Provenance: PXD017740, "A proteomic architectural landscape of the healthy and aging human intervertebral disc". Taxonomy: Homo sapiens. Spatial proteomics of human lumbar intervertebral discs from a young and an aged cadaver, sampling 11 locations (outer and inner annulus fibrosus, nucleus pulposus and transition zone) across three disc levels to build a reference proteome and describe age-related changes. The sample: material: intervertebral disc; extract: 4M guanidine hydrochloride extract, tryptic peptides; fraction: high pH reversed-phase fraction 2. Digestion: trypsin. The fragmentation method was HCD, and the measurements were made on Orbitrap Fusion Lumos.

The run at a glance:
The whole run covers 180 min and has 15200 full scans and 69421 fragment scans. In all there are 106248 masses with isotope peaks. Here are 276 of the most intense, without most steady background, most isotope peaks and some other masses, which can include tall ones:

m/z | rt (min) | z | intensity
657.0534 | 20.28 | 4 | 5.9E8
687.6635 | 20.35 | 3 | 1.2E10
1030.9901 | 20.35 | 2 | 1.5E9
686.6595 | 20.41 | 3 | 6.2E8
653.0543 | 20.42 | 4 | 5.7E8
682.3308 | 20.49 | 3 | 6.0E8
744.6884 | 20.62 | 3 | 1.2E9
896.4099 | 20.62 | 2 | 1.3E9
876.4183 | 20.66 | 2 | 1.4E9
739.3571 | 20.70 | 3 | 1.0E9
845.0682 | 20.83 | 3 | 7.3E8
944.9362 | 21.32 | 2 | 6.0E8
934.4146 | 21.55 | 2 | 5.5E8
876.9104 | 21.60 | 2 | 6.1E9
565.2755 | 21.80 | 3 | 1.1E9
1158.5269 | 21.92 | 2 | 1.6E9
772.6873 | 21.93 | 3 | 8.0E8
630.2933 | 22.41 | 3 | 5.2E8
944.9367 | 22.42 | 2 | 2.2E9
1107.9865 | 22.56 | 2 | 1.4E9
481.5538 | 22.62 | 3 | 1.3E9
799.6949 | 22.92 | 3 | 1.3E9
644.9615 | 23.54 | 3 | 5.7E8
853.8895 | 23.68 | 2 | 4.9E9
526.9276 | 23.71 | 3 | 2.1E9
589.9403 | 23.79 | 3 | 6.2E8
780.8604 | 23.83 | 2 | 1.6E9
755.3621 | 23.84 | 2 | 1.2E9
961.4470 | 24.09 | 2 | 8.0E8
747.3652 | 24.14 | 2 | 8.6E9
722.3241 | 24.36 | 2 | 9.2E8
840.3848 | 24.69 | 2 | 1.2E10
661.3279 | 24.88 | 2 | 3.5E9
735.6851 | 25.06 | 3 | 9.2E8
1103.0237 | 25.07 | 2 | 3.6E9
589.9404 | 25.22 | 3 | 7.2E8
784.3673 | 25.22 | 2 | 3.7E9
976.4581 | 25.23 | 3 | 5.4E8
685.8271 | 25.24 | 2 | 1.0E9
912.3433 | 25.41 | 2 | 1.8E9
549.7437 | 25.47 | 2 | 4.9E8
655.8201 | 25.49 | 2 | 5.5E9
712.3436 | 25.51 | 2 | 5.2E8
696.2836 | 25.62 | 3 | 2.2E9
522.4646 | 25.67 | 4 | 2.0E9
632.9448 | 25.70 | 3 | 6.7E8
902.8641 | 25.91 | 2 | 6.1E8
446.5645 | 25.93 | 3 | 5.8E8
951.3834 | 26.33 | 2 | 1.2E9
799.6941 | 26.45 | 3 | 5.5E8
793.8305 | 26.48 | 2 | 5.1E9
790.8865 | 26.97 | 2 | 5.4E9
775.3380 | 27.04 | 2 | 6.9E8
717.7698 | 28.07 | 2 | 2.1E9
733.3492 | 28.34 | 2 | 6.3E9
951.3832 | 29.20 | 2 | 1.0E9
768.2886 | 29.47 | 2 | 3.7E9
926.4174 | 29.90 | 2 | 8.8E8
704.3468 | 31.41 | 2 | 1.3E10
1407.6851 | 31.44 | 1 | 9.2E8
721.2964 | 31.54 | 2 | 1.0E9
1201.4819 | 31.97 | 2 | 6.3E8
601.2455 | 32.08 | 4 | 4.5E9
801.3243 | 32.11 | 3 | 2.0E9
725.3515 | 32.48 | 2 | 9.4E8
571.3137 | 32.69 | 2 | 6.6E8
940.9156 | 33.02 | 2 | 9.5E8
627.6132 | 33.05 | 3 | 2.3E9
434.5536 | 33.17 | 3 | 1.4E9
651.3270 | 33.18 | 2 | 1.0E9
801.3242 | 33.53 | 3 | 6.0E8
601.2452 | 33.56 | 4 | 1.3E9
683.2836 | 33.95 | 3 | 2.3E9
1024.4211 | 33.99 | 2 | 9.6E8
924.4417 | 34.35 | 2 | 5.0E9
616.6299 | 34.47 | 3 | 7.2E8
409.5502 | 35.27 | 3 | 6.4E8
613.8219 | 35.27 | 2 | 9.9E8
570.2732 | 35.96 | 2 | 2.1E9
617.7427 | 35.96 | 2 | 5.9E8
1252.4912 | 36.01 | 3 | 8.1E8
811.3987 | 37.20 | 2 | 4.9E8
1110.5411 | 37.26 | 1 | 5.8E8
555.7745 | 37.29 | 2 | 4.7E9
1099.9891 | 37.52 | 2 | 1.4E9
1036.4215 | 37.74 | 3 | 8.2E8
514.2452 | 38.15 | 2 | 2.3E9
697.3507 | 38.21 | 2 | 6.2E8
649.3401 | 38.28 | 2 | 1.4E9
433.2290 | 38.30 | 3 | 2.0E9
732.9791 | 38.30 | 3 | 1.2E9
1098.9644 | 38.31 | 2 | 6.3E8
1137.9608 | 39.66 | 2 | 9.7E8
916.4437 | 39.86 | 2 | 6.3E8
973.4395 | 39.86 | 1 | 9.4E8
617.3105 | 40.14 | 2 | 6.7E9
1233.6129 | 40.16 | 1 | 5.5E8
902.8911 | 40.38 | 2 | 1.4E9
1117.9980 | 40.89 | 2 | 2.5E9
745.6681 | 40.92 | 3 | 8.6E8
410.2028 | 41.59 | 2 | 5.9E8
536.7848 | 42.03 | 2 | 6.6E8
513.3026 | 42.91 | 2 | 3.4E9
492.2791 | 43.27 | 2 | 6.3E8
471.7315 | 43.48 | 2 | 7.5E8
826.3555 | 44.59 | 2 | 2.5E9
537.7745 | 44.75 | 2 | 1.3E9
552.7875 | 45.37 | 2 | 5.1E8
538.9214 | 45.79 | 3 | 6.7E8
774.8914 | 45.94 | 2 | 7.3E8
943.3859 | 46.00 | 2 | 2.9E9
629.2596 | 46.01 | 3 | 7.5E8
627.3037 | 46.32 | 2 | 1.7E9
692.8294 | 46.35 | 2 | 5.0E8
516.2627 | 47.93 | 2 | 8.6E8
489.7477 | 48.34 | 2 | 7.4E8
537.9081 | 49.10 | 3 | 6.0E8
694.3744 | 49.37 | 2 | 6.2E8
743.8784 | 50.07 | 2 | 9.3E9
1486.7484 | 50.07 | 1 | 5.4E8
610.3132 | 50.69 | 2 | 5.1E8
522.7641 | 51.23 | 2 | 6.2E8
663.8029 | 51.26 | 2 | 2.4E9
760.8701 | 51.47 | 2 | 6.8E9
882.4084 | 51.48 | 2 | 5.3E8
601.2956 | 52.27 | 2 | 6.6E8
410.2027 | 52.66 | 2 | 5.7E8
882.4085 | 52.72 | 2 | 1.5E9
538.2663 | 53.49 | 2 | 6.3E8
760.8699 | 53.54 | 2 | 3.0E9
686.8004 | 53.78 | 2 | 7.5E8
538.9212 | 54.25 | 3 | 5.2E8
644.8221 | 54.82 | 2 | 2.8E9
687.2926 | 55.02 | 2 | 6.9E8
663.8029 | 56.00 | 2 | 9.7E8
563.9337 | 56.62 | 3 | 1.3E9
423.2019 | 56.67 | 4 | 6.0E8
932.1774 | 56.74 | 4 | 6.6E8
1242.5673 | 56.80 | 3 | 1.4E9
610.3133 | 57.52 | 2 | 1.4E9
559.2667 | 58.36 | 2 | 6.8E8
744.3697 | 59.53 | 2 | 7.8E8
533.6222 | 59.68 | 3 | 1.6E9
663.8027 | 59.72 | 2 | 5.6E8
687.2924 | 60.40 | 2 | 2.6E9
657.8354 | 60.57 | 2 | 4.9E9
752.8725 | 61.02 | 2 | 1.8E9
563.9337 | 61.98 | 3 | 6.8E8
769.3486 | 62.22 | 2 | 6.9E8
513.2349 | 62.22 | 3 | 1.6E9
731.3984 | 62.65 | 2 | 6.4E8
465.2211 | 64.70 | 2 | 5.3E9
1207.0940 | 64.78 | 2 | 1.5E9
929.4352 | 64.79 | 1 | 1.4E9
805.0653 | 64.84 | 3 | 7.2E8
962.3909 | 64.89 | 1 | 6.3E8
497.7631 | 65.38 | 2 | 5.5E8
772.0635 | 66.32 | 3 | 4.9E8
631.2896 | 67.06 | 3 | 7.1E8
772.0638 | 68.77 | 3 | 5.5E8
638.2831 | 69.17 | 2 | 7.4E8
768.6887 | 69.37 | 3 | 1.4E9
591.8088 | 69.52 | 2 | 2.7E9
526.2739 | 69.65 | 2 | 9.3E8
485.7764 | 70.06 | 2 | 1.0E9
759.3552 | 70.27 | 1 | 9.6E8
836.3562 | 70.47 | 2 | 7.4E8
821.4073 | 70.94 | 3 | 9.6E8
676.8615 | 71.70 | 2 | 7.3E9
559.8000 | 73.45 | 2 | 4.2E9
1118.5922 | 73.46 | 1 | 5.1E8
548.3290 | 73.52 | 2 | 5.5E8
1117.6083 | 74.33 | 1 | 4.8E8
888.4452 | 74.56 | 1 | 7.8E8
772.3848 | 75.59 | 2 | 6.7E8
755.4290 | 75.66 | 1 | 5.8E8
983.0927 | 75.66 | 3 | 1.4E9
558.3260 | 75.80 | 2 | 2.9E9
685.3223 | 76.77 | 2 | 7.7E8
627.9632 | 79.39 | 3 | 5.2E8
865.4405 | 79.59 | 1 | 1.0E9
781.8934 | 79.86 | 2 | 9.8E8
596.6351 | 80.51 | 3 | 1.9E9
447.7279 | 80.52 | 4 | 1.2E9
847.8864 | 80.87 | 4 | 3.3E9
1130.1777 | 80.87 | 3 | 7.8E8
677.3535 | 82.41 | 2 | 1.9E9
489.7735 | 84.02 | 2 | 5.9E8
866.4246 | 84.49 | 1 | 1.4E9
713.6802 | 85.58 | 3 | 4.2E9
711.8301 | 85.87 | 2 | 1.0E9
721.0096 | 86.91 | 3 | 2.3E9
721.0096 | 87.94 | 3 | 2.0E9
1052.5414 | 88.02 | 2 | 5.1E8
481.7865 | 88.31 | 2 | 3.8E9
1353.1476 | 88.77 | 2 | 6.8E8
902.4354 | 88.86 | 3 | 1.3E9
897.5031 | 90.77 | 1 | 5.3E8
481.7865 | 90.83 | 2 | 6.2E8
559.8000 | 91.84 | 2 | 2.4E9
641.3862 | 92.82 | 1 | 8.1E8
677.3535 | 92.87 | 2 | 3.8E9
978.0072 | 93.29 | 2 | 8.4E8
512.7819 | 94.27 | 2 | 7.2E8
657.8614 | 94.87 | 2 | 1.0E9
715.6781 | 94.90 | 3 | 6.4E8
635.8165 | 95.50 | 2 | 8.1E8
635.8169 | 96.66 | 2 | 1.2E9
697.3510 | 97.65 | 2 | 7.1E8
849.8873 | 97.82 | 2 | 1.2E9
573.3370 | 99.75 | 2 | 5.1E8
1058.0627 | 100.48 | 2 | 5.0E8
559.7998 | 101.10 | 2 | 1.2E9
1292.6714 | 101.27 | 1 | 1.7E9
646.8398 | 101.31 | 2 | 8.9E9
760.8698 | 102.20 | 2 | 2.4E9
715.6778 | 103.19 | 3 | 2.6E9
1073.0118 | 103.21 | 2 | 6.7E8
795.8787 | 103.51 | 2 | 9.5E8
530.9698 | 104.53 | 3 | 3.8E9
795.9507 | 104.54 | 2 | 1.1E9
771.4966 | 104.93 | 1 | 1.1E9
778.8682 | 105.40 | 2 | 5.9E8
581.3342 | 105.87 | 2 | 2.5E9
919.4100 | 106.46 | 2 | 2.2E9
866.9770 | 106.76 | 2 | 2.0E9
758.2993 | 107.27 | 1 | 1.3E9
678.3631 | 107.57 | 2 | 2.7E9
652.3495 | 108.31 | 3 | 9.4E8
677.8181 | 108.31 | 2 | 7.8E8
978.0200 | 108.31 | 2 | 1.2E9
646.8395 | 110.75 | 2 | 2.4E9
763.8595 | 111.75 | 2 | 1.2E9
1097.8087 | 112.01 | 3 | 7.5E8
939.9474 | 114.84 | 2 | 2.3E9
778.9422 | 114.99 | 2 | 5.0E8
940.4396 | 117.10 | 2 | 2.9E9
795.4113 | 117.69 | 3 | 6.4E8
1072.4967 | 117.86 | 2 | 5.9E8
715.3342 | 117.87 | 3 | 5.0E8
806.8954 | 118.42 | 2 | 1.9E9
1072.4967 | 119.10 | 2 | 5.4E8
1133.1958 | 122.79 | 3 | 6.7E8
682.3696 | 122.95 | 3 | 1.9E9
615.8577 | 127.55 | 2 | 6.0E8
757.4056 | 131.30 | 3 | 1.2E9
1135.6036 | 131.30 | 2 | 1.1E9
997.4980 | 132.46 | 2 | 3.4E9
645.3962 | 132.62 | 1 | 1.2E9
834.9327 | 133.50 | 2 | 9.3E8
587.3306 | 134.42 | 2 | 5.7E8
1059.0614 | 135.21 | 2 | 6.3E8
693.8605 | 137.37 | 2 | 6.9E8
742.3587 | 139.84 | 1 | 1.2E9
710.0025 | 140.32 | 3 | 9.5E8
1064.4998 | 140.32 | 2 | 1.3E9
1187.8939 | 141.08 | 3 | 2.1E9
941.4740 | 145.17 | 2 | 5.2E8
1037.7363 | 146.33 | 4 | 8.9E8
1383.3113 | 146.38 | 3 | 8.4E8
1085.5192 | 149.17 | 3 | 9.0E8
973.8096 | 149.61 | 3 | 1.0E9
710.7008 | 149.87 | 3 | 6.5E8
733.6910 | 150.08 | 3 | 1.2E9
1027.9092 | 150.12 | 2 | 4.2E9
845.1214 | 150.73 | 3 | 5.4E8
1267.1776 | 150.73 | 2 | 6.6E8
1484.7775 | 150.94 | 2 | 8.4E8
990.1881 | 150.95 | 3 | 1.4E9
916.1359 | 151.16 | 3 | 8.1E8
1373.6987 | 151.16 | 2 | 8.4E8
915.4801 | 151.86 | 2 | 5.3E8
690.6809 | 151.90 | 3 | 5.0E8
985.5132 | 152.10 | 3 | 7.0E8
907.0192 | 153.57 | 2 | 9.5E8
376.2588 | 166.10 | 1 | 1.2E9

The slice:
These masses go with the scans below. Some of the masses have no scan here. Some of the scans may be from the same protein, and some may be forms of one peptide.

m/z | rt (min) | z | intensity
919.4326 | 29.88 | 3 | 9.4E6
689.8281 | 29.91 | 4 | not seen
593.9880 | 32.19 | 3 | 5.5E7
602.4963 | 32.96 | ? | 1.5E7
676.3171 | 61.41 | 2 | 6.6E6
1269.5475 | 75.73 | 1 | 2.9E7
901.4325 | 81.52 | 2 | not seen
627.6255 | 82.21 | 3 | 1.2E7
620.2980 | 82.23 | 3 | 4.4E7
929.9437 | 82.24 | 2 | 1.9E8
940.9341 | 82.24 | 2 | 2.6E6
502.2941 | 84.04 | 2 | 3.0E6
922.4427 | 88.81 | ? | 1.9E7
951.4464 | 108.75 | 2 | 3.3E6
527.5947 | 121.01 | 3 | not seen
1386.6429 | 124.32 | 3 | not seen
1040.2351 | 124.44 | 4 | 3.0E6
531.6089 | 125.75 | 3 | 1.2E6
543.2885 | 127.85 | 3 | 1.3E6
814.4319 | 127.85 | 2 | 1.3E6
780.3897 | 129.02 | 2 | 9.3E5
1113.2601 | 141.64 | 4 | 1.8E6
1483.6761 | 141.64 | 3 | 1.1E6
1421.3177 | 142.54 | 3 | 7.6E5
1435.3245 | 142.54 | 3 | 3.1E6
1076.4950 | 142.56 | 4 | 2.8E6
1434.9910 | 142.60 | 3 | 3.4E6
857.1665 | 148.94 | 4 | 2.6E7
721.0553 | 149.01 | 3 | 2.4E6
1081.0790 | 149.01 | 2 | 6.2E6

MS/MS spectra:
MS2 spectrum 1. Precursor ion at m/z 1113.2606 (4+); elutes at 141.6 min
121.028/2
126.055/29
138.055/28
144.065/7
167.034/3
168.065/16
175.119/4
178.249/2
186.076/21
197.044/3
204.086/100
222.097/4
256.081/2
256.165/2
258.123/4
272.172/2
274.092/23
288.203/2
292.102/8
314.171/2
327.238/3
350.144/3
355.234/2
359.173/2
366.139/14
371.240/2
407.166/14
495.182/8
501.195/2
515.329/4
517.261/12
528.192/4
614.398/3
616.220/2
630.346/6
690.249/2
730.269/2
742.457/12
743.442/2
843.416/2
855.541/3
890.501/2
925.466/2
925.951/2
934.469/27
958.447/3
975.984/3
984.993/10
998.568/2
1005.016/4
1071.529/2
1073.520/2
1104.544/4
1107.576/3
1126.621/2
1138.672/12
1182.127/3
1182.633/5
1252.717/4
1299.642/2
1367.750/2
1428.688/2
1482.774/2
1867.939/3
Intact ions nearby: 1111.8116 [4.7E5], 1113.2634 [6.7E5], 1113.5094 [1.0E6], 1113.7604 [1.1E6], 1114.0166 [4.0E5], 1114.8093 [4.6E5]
Possible identities: unknown

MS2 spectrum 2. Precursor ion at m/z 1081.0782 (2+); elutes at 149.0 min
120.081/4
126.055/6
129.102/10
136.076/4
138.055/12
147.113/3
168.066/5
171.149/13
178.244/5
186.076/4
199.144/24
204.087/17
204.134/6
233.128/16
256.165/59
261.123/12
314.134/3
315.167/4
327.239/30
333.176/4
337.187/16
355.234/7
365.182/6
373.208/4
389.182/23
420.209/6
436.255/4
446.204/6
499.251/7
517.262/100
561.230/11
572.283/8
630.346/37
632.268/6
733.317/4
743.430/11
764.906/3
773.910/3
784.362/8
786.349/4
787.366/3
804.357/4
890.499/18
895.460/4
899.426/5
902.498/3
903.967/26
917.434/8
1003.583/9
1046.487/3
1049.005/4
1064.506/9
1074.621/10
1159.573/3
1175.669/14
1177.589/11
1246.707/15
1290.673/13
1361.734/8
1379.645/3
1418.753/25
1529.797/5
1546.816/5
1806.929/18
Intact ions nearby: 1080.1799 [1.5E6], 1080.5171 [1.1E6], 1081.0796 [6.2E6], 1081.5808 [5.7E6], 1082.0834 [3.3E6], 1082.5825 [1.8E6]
Possible identities:
1) VVGVPYQGN[+0.9840]ATALFILPSEGK | 99%
From: Plasma serine protease inhibitor (SERPINA5, P05154)
Labelled peaks: y5 (517.262), b3 (256.165), y6 (630.346), a4 (327.239), y17^2+ (903.967), b2 (199.144), internal-PYQ (389.182), y17 (1806.929), y8 (890.499), internal-PY-CO (233.128), y12 (1246.707), y11 (1175.669), a2 (171.149), internal-PY (261.123), y7 (743.430), internal-PYQGN[+0.9840] (561.230), y1-H2O (129.102), y10 (1074.621), y9 (1003.583), y13 (1361.734), y5-H2O (499.251), b4 (355.234), y2 (204.134), internal-PYQGN[+0.9840]A (632.268), y4 (420.209), internal-PYQG (446.204), y15 (1546.816), y15-NH3 (1529.797), immonium Y (136.076), y17-NH3^2+ (895.460), y3 (333.176), immonium F (120.081), y3-H2O (315.167), y1 (147.113), y15^2+ (773.910), internal-PSE (314.134), y15-H2O^2+ (764.906)

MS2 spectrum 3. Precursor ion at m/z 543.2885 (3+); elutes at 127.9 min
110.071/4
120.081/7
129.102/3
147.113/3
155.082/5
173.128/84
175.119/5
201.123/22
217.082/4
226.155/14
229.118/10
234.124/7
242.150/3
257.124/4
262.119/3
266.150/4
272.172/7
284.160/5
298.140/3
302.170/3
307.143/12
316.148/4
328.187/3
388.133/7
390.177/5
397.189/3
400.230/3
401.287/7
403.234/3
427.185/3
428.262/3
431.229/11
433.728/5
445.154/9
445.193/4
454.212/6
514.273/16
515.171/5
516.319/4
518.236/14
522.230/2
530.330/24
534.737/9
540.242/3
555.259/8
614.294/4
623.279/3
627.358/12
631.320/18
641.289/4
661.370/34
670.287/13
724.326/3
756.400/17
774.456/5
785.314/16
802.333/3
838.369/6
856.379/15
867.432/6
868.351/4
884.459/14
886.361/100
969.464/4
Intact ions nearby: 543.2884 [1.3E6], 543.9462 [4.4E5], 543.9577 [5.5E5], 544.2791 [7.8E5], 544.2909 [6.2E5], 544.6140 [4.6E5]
Possible identities:
1) [+57.0215]-GFQQLLQELNQPR | 75%
From: Plasma serine protease inhibitor (SERPINA5, P05154), if the peptide is right
Labelled peaks: b5 (631.320), y6 (756.400), y4 (514.273), y7 (884.459), b4 (518.236), y5 (627.358), immonium F (120.081), y2 (272.172), a2 (234.124), y7-NH3 (867.432), y1 (175.119), b3 (390.177), y7-H2O^2+ (433.728), b5-NH3 (614.294), y3 (400.230), b2 (262.119)

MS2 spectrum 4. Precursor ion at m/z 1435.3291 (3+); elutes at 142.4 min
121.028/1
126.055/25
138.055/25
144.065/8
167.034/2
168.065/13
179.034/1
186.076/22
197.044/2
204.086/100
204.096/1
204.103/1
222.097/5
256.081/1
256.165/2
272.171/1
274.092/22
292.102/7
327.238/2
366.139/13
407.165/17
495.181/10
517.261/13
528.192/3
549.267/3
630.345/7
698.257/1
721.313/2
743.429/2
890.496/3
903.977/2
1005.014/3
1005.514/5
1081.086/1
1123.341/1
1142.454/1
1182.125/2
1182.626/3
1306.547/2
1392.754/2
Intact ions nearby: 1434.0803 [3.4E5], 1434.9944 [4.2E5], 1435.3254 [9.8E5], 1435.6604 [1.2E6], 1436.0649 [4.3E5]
Possible identities: unassigned

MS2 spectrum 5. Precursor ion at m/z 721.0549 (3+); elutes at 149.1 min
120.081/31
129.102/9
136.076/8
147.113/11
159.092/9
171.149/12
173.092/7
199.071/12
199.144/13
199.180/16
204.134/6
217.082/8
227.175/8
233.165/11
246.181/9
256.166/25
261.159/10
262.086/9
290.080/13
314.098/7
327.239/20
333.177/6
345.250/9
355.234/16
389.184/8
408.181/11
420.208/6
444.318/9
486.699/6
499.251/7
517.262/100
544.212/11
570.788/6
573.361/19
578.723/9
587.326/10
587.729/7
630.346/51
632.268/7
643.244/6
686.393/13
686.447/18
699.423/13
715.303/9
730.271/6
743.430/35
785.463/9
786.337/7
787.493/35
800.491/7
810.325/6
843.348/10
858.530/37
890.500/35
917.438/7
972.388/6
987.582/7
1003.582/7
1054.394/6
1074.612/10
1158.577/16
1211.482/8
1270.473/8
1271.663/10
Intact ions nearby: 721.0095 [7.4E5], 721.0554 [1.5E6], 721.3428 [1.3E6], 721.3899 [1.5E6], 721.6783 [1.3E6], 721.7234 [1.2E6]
Same neutral mass as scan 2, at another charge and at about the same time. The peaks in common include that scan's y3, y4, y5, y6, y7, y8, y9 and y10.
Possible identities:
1) VVGVPYQGN[+0.9840]ATALFILPSEGK | 70%
2) VVGVPYQ[+0.9840]GNATALFILPSEGK | 25%
From: Plasma serine protease inhibitor (SERPINA5, P05154)
Labelled peaks for the first candidate: y5 (517.262), y6 (630.346), y7 (743.430), y8 (890.500), immonium F (120.081), b3 (256.166), a4 (327.239), internal-IL-CO (199.180), b4 (355.234), b12 (1158.577), b2 (199.144), internal-SE-H2O (199.071), a2 (171.149), internal-LF-CO (233.165), y1 (147.113), y10 (1074.612), b13 (1271.663), internal-LF (261.159), y1-H2O (129.102), internal-IL (227.175), immonium Y (136.076), internal-SE (217.082), internal-PYQ (389.184), y5-H2O (499.251), y9 (1003.582), internal-AT (173.092), internal-PYQGN[+0.9840]A (632.268), y2 (204.134), y3 (333.177), y4 (420.208)

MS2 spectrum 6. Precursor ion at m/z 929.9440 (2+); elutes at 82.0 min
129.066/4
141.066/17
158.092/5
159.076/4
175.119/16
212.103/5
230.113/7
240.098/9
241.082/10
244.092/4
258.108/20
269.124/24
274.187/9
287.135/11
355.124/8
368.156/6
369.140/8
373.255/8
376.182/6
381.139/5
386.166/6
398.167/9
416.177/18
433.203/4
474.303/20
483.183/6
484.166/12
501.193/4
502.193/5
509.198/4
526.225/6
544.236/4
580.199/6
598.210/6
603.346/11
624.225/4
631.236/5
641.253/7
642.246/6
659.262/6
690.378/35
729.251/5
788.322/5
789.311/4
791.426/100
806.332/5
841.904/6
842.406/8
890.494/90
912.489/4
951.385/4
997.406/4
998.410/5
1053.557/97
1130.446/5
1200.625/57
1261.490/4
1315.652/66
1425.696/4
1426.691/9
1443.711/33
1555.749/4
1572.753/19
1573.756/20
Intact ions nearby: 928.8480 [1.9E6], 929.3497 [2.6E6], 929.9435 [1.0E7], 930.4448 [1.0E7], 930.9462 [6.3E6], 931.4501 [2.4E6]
Possible identities:
1) GTQEQDFYVTSETVVR | 99%
From: Plasma serine protease inhibitor (SERPINA5, P05154)
Labelled peaks: y7 (791.426), y9 (1053.557), y8 (890.494), y11 (1315.652), y10 (1200.625), y6 (690.378), y12 (1443.711), b3-H2O (269.124), internal-QE (258.108), y4 (474.303), y13 iso1 (1573.756), y13 (1572.753), b4 (416.177), b2-H2O (141.066), y1 (175.119), y5 (603.346), b3 (287.135), b4-H2O (398.167), y2 (274.187), y12-NH3 (1426.691), internal-QE-H2O (240.098), y14-H2O^2+ iso1 (842.406), y3 (373.255), internal-TQ (230.113), b6-H2O (641.253), b6 (659.262), y14-H2O^2+ (841.904), internal-QEQ-H2O (368.156), internal-QEQ (386.166), b5-H2O (526.225), internal-TQ-H2O (212.103), y1-NH3 (158.092), b7-H2O (788.322), b7 (806.332), internal-QD (244.092), b7-NH3 (789.311), b2 (159.076), b5 (544.236), internal-QEQD (501.193), b8-H2O (951.385), y12-H2O (1425.696)

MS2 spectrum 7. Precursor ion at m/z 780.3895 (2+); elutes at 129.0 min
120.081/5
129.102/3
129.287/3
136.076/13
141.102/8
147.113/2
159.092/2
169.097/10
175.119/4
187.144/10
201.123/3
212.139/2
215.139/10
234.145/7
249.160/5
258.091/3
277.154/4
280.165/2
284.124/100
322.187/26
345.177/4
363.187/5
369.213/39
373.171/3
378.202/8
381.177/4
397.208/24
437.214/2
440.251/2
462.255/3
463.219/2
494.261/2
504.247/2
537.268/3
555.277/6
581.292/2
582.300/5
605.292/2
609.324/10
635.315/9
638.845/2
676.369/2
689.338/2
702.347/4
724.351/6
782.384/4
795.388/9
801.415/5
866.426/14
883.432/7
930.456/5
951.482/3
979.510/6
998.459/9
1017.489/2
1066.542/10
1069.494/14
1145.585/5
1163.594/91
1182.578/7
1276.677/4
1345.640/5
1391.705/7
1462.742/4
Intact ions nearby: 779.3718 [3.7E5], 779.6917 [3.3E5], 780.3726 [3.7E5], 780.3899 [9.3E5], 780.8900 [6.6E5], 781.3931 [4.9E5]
Possible identities:
1) TLYLADTFPTN[+0.9840]FR | 99%
From: Plasma serine protease inhibitor (SERPINA5, P05154)
Labelled peaks: y2 (322.187), y9 (1069.494), immonium Y (136.076), a2 (187.144), b2 (215.139), y5 (635.315), y8 (998.459), b3 (378.202), y7 (883.432), y10 (1182.578), y11 (1345.640), immonium F (120.081), y1 (175.119), y6 (782.384), internal-YLAD (463.219), y3 (437.214)

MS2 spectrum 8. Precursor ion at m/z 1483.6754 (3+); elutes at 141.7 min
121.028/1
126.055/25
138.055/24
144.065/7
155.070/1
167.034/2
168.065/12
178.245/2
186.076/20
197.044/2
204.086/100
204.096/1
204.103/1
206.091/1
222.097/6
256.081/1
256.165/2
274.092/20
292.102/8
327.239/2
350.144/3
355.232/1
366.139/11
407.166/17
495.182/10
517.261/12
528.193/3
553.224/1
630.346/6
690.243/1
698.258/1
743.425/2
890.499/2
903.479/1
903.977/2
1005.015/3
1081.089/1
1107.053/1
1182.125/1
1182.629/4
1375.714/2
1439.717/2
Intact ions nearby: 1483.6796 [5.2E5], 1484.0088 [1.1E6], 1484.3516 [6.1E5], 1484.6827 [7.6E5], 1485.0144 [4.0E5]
Possible identities: no reliable match

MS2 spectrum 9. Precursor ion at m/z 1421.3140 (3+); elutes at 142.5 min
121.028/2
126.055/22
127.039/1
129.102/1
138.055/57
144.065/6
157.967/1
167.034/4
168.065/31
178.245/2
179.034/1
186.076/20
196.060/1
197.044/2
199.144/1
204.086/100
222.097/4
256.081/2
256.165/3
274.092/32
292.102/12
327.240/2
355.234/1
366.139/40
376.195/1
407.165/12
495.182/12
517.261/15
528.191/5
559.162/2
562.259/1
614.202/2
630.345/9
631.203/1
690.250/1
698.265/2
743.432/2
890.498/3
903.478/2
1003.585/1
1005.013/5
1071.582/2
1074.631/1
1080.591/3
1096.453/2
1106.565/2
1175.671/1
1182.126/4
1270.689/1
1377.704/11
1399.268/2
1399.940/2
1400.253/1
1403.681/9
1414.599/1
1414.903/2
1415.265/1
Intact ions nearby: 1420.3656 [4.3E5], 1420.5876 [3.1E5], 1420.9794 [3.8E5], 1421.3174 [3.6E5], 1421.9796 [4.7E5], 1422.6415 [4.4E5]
Possible identities:
1) VVGVPYQGNATALFILPSEGK plus an N-glycan near 2102 Da; its composition is open | 90%
From: Plasma serine protease inhibitor (SERPINA5, P05154)
Labelled peaks: ox HexNAc (204.086), ox HexNAc fragment (138.055), ox HexHexNAc (366.139), ox HexNAc-2H2O (168.065), ox HexNAc-H2O (186.076), y5 (517.261), y6 (630.345), ox HexNAc fragment (144.065), ox Hex2HexNAc (528.191), Y1^2+ (1182.126), b3 (256.165), y8 (890.498), Y0^2+ (1080.591), a4 (327.240), y17^2+ (903.478), y7 (743.432), b2 (199.144), b4 (355.234), y9 (1003.585), y11 (1175.671), y10 (1074.631), y1-H2O (129.102), b13 (1270.689)

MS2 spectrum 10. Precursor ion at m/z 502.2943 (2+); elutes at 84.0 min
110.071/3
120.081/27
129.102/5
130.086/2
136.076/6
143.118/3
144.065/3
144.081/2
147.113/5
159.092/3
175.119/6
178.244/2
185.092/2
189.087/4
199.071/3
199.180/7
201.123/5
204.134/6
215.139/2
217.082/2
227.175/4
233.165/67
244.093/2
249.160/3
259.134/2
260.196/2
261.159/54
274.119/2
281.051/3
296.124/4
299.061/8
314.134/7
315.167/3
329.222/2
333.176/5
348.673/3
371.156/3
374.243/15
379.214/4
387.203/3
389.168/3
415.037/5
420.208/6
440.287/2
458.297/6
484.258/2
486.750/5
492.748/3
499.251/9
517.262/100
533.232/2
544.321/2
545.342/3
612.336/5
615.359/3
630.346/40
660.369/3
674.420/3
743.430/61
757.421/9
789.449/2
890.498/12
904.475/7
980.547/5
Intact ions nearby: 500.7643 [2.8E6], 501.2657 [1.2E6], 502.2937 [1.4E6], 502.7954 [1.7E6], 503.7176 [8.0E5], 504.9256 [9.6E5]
Relative to scan 2, this peptide measures about 1157.57 Da lighter. The peaks in common include scan 2's y1, y2, y3, y4, y5, y6, y7 and y8.
Possible identities:
1) LFILPSEGK | 99%
From: Plasma serine protease inhibitor (SERPINA5, P05154)
Labelled peaks: y5 (517.262), a2 (233.165), y7 (743.430), b2 (261.159), y6 (630.346), immonium F (120.081), b3 (374.243), y8 (890.498), y5-H2O (499.251), internal-PSE (314.134), internal-IL-CO (199.180), y2 (204.134), y4 (420.208), y1-H2O (129.102), y3 (333.176), y1 (147.113), y6-H2O (612.336), internal-SE-CO (189.087), internal-IL (227.175), internal-PSE-H2O (296.124), internal-SE-H2O (199.071), y3-H2O (315.167), internal-PSEG (371.156), internal-SE (217.082), y5^2+ (259.134), internal-PS (185.092), y1-NH3 (130.086)

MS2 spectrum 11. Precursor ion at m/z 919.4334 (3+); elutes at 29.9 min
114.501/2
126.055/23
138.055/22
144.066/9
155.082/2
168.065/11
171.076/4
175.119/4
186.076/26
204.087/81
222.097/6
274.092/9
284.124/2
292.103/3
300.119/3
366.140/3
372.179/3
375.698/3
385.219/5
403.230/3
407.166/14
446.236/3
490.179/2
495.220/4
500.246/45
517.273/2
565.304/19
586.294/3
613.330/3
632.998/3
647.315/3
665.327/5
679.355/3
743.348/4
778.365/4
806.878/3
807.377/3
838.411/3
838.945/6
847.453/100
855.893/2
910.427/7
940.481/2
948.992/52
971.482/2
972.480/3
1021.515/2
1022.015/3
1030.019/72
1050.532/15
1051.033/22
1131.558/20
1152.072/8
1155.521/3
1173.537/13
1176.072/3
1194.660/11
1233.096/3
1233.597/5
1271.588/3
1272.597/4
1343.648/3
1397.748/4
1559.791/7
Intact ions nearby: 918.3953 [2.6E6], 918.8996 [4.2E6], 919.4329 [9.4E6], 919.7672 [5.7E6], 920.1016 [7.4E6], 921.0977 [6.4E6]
Possible identities:
1) RVEDLHVGATVAPSSR + O-linked sugar of composition HexNAc3Hex1NeuAc1 (+1062.386 Da) (site open) | 90%
From: Plasma serine protease inhibitor (SERPINA5, P05154)
Labelled peaks: Y0^2+ (847.453), ox HexNAc (204.087), Y1^2+ (948.992), b4 (500.246), ox HexNAc-H2O (186.076), ox HexNAc fragment (138.055), Y0^3+ (565.304), ox HexNAc-2H2O (168.065), y12 (1194.660), ox NeuAc-H2O (274.092), ox HexNAc fragment (144.066), b3 (385.219), internal-EDLH (495.220), y1 (175.119), ox HexHexNAc (366.140), b6^2+ (375.698), Y1^3+ (632.998), ox NeuAc (292.103), y4 (446.236), b5 (613.330), y5 (517.273)

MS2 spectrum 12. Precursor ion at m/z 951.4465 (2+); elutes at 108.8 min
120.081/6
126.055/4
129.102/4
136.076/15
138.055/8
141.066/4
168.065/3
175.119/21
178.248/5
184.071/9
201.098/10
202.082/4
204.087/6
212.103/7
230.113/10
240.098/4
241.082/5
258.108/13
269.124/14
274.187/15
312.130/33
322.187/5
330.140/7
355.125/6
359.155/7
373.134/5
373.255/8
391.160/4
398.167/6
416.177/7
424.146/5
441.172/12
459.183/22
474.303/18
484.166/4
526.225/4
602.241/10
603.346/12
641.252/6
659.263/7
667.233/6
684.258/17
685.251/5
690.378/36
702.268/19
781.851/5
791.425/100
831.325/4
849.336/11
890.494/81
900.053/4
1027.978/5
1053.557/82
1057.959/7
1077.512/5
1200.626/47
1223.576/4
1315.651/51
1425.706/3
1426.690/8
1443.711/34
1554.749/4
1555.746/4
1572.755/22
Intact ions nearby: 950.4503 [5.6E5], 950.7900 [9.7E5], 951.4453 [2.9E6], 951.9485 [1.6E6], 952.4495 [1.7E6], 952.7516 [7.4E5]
Relative to scan 6, the neutral mass is about 43.01 Da heavier. The peaks in common include scan 6's y6, y7, y8, y9, y10, y11, y12 and y13. Moved by the same mass: scan 6's b2 to 202.082, b3 to 330.140, b4 to 459.183, b6 to 702.268, b7 to 849.336.
Possible identities:
1) [+43.0058]-GTQEQDFYVTSETVVR | 70%
From: Plasma serine protease inhibitor (SERPINA5, P05154), if the peptide is right
Labelled peaks: y7 (791.425), y9 (1053.557), y8 (890.494), y11 (1315.651), y10 (1200.626), y6 (690.378), y12 (1443.711), b3-H2O (312.130), y13 (1572.755), b4 (459.183), y1 (175.119), b6 (702.268), y4 (474.303), b6-H2O (684.258), y2 (274.187), immonium Y (136.076), internal-QE (258.108), y5 (603.346), b4-H2O (441.172), b7 (849.336), internal-TQ (230.113), b2-H2O (184.071), y3 (373.255), y12-NH3 (1426.690), b3 (330.140), internal-TQ-H2O (212.103), internal-TQE (359.155), internal-EQD-H2O (355.125), immonium F (120.081), internal-EQD (373.134), internal-QDF (391.160), internal-QE-H2O (240.098), y13-H2O iso1 (1555.746), y13-H2O (1554.749), b7-H2O (831.325), b2 (202.082), y12-H2O (1425.706)

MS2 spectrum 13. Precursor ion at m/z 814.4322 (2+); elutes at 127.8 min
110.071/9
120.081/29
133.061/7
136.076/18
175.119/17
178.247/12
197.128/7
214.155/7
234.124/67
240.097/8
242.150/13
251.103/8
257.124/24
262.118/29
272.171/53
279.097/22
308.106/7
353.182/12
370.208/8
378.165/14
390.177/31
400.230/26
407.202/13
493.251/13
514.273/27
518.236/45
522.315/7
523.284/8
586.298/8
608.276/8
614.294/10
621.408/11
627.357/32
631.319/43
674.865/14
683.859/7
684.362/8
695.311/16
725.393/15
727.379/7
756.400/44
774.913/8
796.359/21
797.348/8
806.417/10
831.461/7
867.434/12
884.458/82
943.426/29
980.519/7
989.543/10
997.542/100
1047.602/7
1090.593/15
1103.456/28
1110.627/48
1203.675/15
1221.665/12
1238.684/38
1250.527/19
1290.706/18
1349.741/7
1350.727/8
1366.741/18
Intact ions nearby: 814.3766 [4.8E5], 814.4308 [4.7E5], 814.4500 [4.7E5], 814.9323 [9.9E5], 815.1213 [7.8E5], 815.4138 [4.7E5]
Possible identities:
1) [+57.0215]-GFQQLLQELNQPR | 75%
From: Plasma serine protease inhibitor (SERPINA5, P05154), if the peptide is right
Labelled peaks: y8 (997.542), y7 (884.458), a2 (234.124), y2 (272.171), y9 (1110.627), b4 (518.236), y6 (756.400), b5 (631.319), y10 (1238.684), y5 (627.357), b3 (390.177), b2 (262.118), immonium F (120.081), y4 (514.273), y3 (400.230), internal-QQ (257.124), y11 (1366.741), y1 (175.119), y11-H2O^2+ (674.865), internal-QL (242.150), y7-NH3 (867.434), y10-NH3 (1221.665), b5-NH3 (614.294), internal-QQL (370.208), b6-NH3 (727.379), y8-NH3 (980.519), internal-QL-CO (214.155)

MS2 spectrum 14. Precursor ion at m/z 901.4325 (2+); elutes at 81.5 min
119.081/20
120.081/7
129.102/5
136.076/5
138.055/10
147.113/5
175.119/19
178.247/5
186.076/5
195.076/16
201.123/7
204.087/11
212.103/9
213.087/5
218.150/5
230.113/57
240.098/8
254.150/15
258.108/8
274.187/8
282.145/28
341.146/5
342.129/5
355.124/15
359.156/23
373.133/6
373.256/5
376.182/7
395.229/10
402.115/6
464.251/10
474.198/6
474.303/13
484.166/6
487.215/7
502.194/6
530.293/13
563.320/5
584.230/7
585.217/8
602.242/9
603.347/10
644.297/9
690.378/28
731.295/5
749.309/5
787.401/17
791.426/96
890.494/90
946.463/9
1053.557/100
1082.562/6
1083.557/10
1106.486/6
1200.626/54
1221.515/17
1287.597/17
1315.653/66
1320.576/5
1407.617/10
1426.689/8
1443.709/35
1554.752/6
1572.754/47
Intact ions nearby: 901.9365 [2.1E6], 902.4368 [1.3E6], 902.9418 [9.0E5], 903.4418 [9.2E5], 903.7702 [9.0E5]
Compared with scan 6, the neutral mass is about 57.02 Da lighter. Recurring here: that scan's y6, y7, y8, y9, y10, y11, y12 and y13. Shifted by that mass: that scan's b3 to 230.113 (b2 here), b4 to 359.156 (b3 here), b5 to 487.215 (b4 here), b6 to 602.242 (b5 here), b7 to 749.309 (b6 here).
Possible identities:
1) TQEQDFYVTSETVVR | 99%
From: Plasma serine protease inhibitor (SERPINA5, P05154)
Labelled peaks: y9 (1053.557), y7 (791.426), y8 (890.494), y11 (1315.653), b2 (230.113), y10 (1200.626), y13 (1572.754), y12 (1443.709), y6 (690.378), b3 (359.156), y1 (175.119), internal-EQD-H2O (355.124), y4 (474.303), y5 (603.347), b5 (602.242), b2-H2O (212.103), y2 (274.187), internal-QE (258.108), y12-NH3 (1426.689), b5-NH3 (585.217), internal-QE-H2O (240.098), b4 (487.215), immonium F (120.081), b5-H2O (584.230), internal-VT (201.123), y13-H2O (1554.752), internal-EQD (373.133), immonium Y (136.076), b2-NH3 (213.087), b6-H2O (731.295), b3-H2O (341.146), b3-NH3 (342.129), y3 (373.256), b6 (749.309)

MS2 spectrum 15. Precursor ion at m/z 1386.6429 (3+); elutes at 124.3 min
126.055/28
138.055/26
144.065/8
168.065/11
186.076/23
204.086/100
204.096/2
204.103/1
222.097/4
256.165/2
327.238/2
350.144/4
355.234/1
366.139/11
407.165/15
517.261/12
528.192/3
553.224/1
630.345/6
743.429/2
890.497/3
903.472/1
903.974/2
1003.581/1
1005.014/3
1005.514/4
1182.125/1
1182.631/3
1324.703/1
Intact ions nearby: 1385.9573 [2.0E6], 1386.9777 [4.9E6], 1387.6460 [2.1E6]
Possible identities: unassigned

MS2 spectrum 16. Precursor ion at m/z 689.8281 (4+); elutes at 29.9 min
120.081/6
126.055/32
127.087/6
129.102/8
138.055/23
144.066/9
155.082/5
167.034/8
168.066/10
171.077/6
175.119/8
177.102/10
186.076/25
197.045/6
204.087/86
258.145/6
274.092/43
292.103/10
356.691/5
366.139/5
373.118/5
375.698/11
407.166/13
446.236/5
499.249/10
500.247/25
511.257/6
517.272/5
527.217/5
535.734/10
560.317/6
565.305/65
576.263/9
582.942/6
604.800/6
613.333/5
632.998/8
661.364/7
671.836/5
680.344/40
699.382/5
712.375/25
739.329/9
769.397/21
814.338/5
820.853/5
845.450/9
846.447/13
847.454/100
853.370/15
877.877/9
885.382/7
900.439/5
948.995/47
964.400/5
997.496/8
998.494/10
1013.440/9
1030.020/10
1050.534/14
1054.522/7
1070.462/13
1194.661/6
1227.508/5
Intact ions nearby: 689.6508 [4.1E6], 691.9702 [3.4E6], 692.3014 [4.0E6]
Possible identities:
1) RVEDLHVGATVAPSSR + O-linked sugar of composition HexNAc3Hex1NeuAc1 (+1062.386 Da) (site open) | 90%
From: Plasma serine protease inhibitor (SERPINA5, P05154)
Labelled peaks: Y0^2+ (847.454), ox HexNAc (204.087), Y0^3+ (565.305), Y1^2+ (948.995), ox NeuAc-H2O (274.092), b4 (500.247), ox HexNAc-H2O (186.076), ox HexNAc fragment (138.055), y15^2+ (769.397), b6^2+ (375.698), ox HexNAc-2H2O (168.066), ox NeuAc (292.103), ox HexNAc fragment (144.066), y9 (845.450), Y1^3+ (632.998), y1 (175.119), y12 (1194.661), b2-NH3^2+ (120.081), y4 (446.236), y5 (517.272), b5 (613.333), y7-H2O (699.382), ox HexHexNAc (366.139)

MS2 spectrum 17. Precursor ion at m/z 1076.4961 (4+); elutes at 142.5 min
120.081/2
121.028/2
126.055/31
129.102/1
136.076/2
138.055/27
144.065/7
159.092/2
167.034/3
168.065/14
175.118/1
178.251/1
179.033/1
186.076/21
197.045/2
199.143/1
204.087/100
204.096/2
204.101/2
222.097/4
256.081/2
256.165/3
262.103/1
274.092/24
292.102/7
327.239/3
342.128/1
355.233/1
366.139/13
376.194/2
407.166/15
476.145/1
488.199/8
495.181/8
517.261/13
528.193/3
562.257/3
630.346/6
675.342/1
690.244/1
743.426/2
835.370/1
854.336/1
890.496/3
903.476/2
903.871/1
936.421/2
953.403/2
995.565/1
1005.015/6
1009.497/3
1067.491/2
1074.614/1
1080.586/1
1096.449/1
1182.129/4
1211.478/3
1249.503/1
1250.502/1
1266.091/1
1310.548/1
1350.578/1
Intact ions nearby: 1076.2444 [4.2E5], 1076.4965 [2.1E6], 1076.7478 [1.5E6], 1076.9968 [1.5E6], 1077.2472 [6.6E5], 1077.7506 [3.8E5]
Possible identities:
1) VVGVPYQGNATALFILPSEGK carrying about 2143 Da of N-glycan of unsettled composition | 90%
From: Plasma serine protease inhibitor (SERPINA5, P05154)
Labelled peaks: ox HexNAc (204.087), ox HexNAc fragment (138.055), ox HexNAc-H2O (186.076), ox HexNAc-2H2O (168.065), ox HexHexNAc (366.139), y5 (517.261), ox HexNAc fragment (144.065), y6 (630.346), Y1^2+ (1182.129), ox Hex2HexNAc (528.193), a4 (327.239), b3 (256.165), y8 (890.496), y17^2+ (903.476), y7 (743.426), immonium Y (136.076), immonium F (120.081), b4 (355.233), y10 (1074.614), b2 (199.143), y1-H2O (129.102), Y0^2+ (1080.586)

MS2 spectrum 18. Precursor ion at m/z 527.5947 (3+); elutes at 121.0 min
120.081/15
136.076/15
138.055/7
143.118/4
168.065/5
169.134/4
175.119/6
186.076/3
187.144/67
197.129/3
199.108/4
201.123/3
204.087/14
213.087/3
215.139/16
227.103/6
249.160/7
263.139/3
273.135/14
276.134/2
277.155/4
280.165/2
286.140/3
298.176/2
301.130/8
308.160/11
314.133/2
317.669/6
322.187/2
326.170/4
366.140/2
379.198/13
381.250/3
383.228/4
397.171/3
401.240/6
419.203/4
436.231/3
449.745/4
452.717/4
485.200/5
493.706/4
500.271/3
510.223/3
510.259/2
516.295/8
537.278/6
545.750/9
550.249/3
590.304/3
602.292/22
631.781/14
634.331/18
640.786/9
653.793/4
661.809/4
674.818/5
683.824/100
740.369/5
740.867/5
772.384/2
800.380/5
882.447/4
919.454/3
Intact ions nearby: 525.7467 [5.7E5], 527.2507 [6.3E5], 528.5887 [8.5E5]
Against scan 7, the neutral mass is about 21.00 Da heavier. The peaks in common include that scan's b2, y1 and y2.
Possible identities:
1) TLYLADTFPTNFR plus a sodium ion in place of a proton (+21.982 Da), site not determined | 90%
From: Plasma serine protease inhibitor (SERPINA5, P05154)
Labelled peaks: y11^2+ (683.824), a2 (187.144), y10^2+ (602.292), y5 (634.331), b2 (215.139), immonium F (120.081), immonium Y (136.076), y9^2+ (545.750), internal-LY-CO (249.160), y5^2+ (317.669), y4 (537.278), y1 (175.119), y11-H2O^2+ (674.818), y12^2+ iso1 (740.867), y12^2+ (740.369), internal-YLAD[+21.9819] (485.200), b7 (800.380), y7 (882.447), internal-LY (277.155), y3-NH3 (419.203), internal-PT (199.108), b2-H2O (197.129), y3 (436.231), a7 (772.384), y2 (322.187)

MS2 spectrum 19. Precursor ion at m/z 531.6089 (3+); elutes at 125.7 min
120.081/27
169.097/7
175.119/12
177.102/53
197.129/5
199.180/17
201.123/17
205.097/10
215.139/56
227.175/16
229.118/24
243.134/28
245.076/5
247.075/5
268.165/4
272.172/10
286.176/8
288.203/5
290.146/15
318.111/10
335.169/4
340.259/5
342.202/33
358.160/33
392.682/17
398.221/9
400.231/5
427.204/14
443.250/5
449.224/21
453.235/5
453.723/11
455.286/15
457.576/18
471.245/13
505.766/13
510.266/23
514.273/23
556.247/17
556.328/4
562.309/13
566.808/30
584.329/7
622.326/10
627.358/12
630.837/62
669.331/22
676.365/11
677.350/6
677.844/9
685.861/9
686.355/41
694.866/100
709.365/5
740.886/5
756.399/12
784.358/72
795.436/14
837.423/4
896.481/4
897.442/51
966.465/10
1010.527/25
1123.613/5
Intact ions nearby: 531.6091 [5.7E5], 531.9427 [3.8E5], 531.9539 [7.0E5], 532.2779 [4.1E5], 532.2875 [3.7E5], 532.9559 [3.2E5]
Possible identities: no peptide assigned

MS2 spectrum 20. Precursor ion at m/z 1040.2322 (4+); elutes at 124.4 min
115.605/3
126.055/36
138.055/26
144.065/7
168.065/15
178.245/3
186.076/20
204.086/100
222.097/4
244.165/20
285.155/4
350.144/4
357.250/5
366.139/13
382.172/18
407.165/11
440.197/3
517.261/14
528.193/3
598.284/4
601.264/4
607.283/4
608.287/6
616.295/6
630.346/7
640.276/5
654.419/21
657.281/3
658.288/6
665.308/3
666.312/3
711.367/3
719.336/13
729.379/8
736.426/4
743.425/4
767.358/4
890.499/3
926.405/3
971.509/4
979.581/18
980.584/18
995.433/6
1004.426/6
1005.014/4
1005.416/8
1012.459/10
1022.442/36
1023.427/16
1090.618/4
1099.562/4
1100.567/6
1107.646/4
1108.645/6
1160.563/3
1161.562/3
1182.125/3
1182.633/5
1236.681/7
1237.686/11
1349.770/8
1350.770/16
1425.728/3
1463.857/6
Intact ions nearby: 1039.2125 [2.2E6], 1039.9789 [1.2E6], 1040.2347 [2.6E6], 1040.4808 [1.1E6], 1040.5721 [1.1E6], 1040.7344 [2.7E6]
Possible identities: no reliable match

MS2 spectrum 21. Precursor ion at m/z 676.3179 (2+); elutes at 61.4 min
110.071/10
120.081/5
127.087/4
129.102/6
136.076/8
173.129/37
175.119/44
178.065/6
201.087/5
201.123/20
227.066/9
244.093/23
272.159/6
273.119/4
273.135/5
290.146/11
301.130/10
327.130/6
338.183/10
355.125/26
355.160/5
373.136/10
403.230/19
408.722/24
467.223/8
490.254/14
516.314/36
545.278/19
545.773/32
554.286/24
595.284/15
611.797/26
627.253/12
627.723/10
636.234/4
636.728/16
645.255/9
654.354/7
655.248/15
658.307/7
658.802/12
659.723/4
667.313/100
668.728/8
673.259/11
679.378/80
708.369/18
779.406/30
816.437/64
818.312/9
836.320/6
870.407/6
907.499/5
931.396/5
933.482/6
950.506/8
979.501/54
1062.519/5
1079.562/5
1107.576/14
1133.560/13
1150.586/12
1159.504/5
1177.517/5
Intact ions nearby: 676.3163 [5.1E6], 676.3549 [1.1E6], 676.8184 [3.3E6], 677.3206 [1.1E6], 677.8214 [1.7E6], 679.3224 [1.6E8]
Possible identities:
1) EDQYHYLLDR | 99%
From: Plasma serine protease inhibitor (SERPINA5, P05154)
Labelled peaks: precursor-H2O^2+ (667.313), y5 (679.378), y6 (816.437), y7 (979.501), y1 (175.119), y4 (516.314), y8-NH3^2+ (545.773), y9^2+ (611.797), b3-H2O (355.125), y8^2+ (554.286), y6^2+ (408.722), internal-DQ (244.093), y8-H2O^2+ (545.278), y3 (403.230), b5-H2O (655.248), y7^2+ (490.254), y2 (290.146), b5 (673.259), b3 (373.136), internal-YH (301.130), immonium H (110.071), b2-H2O (227.066), b6-H2O (818.312), immonium Y (136.076), b6 (836.320), b9-H2O (1159.504), b7-H2O (931.396), internal-YH-CO (273.135), b9 (1177.517), y2-NH3 (273.119)

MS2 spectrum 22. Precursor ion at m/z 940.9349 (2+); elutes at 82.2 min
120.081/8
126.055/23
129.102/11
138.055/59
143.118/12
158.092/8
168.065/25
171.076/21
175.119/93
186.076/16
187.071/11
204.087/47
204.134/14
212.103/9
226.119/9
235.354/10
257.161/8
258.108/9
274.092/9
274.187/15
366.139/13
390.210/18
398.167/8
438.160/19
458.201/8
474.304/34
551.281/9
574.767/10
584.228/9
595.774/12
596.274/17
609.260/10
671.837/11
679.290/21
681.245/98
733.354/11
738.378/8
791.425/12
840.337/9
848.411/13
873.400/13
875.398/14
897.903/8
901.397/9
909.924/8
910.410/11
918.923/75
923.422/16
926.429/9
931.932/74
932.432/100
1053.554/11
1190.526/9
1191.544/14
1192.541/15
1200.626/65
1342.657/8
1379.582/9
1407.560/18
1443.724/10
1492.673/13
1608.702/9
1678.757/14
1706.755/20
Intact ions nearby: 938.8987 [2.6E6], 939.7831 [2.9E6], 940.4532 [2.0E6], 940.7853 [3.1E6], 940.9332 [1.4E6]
Possible identities:
1) GTQEQDFYVTSETVVR and a sodium ion in place of a proton (+21.982 Da), position not fixed by the fragments | 40%
From: Plasma serine protease inhibitor (SERPINA5, P05154), if the peptide is right
Labelled peaks: precursor-H2O^2+ iso1 (932.432), b6 (681.245), y1 (175.119), precursor-H2O^2+ (931.932), y10 (1200.626), y4 (474.304), b15 (1706.755), b4 (438.160), b12 (1407.560), y2 (274.187), a15 (1678.757), y7 (791.425), y9 (1053.554), y12 (1443.724), a12 (1379.582), y2-NH3 (257.161), immonium F (120.081), y1-NH3 (158.092)

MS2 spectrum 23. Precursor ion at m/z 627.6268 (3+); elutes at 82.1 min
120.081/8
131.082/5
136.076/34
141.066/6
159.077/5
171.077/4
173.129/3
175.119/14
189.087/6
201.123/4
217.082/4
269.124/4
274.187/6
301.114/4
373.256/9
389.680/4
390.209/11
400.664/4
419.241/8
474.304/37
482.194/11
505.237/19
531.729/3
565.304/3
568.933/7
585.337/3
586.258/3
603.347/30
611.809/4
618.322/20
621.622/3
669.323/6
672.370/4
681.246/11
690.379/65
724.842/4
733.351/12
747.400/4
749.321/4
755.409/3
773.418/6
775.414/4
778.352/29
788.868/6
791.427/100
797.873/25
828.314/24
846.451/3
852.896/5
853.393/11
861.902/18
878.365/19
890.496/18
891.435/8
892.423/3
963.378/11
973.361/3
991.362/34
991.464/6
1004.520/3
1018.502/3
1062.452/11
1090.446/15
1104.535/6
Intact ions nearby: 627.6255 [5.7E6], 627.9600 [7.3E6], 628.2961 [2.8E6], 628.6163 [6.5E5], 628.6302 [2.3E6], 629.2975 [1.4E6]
Against scan 6, the neutral mass is about 21.99 Da heavier. Shared peaks include that scan's y1, y2, y3, y4, y5, y6, y7 and y8. Shifted by that mass: scan 6's b6 to 681.246, b7 to 828.314.
Possible identities:
1) GTQEQDFYVTSETVVR plus a sodium ion in place of a proton (+21.982 Da), site not determined | 90%
From: Plasma serine protease inhibitor (SERPINA5, P05154)
Labelled peaks: y7 (791.427), y6 (690.379), y4 (474.304), immonium Y (136.076), y5 (603.347), y13^2+ (797.873), b7 (828.314), y14^2+ (861.902), y8 (890.496), b9 (1090.446), y1 (175.119), y12^2+ (733.351), b6 (681.246), a9 (1062.452), y14-NH3^2+ (853.393), y3 (373.256), immonium F (120.081), y11^2+ (669.323), internal-TS (189.087), y2 (274.187), y7-H2O (773.418), b2-H2O (141.066), y13-H2O^2+ (788.868), y14-H2O^2+ (852.896), a2 (131.082), b2 (159.077), internal-VT (201.123), b3-H2O (269.124), y6-H2O (672.370), internal-TS-H2O (171.077), internal-SE (217.082), y12-NH3^2+ (724.842), precursor-H2O^3+ (621.622), y5-H2O (585.337), internal-VT-CO (173.129), b8-H2O (973.361)

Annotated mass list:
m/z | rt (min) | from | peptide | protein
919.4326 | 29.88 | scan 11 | RVEDLHVGATVAPSSR, carrying O-linked sugar of composition HexNAc3Hex1NeuAc1 (+1062.386 Da) at an undetermined site | SERPINA5
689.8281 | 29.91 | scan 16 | RVEDLHVGATVAPSSR with O-linked sugar of composition HexNAc3Hex1NeuAc1 (+1062.386 Da); the site is not settled | SERPINA5
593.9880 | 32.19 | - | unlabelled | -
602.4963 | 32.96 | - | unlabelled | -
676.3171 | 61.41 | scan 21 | EDQYHYLLDR | SERPINA5
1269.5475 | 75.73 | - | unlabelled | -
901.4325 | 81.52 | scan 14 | TQEQDFYVTSETVVR | SERPINA5
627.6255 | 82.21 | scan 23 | GTQEQDFYVTSETVVR with a sodium ion in place of a proton (+21.982 Da) (unlocalised) | SERPINA5
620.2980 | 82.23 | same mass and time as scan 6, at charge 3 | GTQEQDFYVTSETVVR | SERPINA5
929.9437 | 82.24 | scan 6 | GTQEQDFYVTSETVVR | SERPINA5
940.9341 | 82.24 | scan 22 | GTQEQDFYVTSETVVR and a sodium ion in place of a proton (+21.982 Da), position not fixed by the fragments (only a guess) | SERPINA5, if the peptide is right
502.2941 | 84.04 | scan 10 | LFILPSEGK | SERPINA5
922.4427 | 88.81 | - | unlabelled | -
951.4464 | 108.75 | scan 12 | [+43.0058]-GTQEQDFYVTSETVVR (uncertain) | SERPINA5, if the peptide is right
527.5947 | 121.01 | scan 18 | TLYLADTFPTNFR with a sodium ion in place of a proton (+21.982 Da); the site is not settled | SERPINA5
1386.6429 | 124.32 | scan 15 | unlabelled | -
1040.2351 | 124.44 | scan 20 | unlabelled | -
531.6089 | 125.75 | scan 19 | unlabelled | -
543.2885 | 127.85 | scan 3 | [+57.0215]-GFQQLLQELNQPR (uncertain) | SERPINA5, if the peptide is right
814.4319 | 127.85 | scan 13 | [+57.0215]-GFQQLLQELNQPR (uncertain) | SERPINA5, if the peptide is right
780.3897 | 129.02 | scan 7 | TLYLADTFPTN[+0.9840]FR | SERPINA5
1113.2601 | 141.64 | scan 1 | unlabelled | -
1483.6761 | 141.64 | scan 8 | unlabelled | -
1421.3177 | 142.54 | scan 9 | VVGVPYQGNATALFILPSEGK with an N-glycan of about 2102 Da, composition not settled | SERPINA5
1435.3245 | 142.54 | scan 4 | unlabelled | -
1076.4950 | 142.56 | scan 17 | VVGVPYQGNATALFILPSEGK, glycosylated (about 2143 Da of glycan, composition uncertain) | SERPINA5
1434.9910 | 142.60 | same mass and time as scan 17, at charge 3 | VVGVPYQGNATALFILPSEGK, glycosylated (about 2143 Da of glycan, composition uncertain) | SERPINA5
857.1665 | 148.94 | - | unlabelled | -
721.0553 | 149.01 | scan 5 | VVGVPYQGN[+0.9840]ATALFILPSEGK (site uncertain) | SERPINA5
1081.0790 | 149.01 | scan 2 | VVGVPYQGN[+0.9840]ATALFILPSEGK | SERPINA5

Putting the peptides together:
- Scans 2, 5, 6, 7, 9, 10, 11, 14, 16, 17, 18, 21 and 23: 7 peptides of Plasma serine protease inhibitor (SERPINA5, P05154). These scans cover residues 30-45, 151-163, 217-232, 239-248 and 254-274 of its 406 residues. Scans 3, 12, 13 and 22 may belong here too.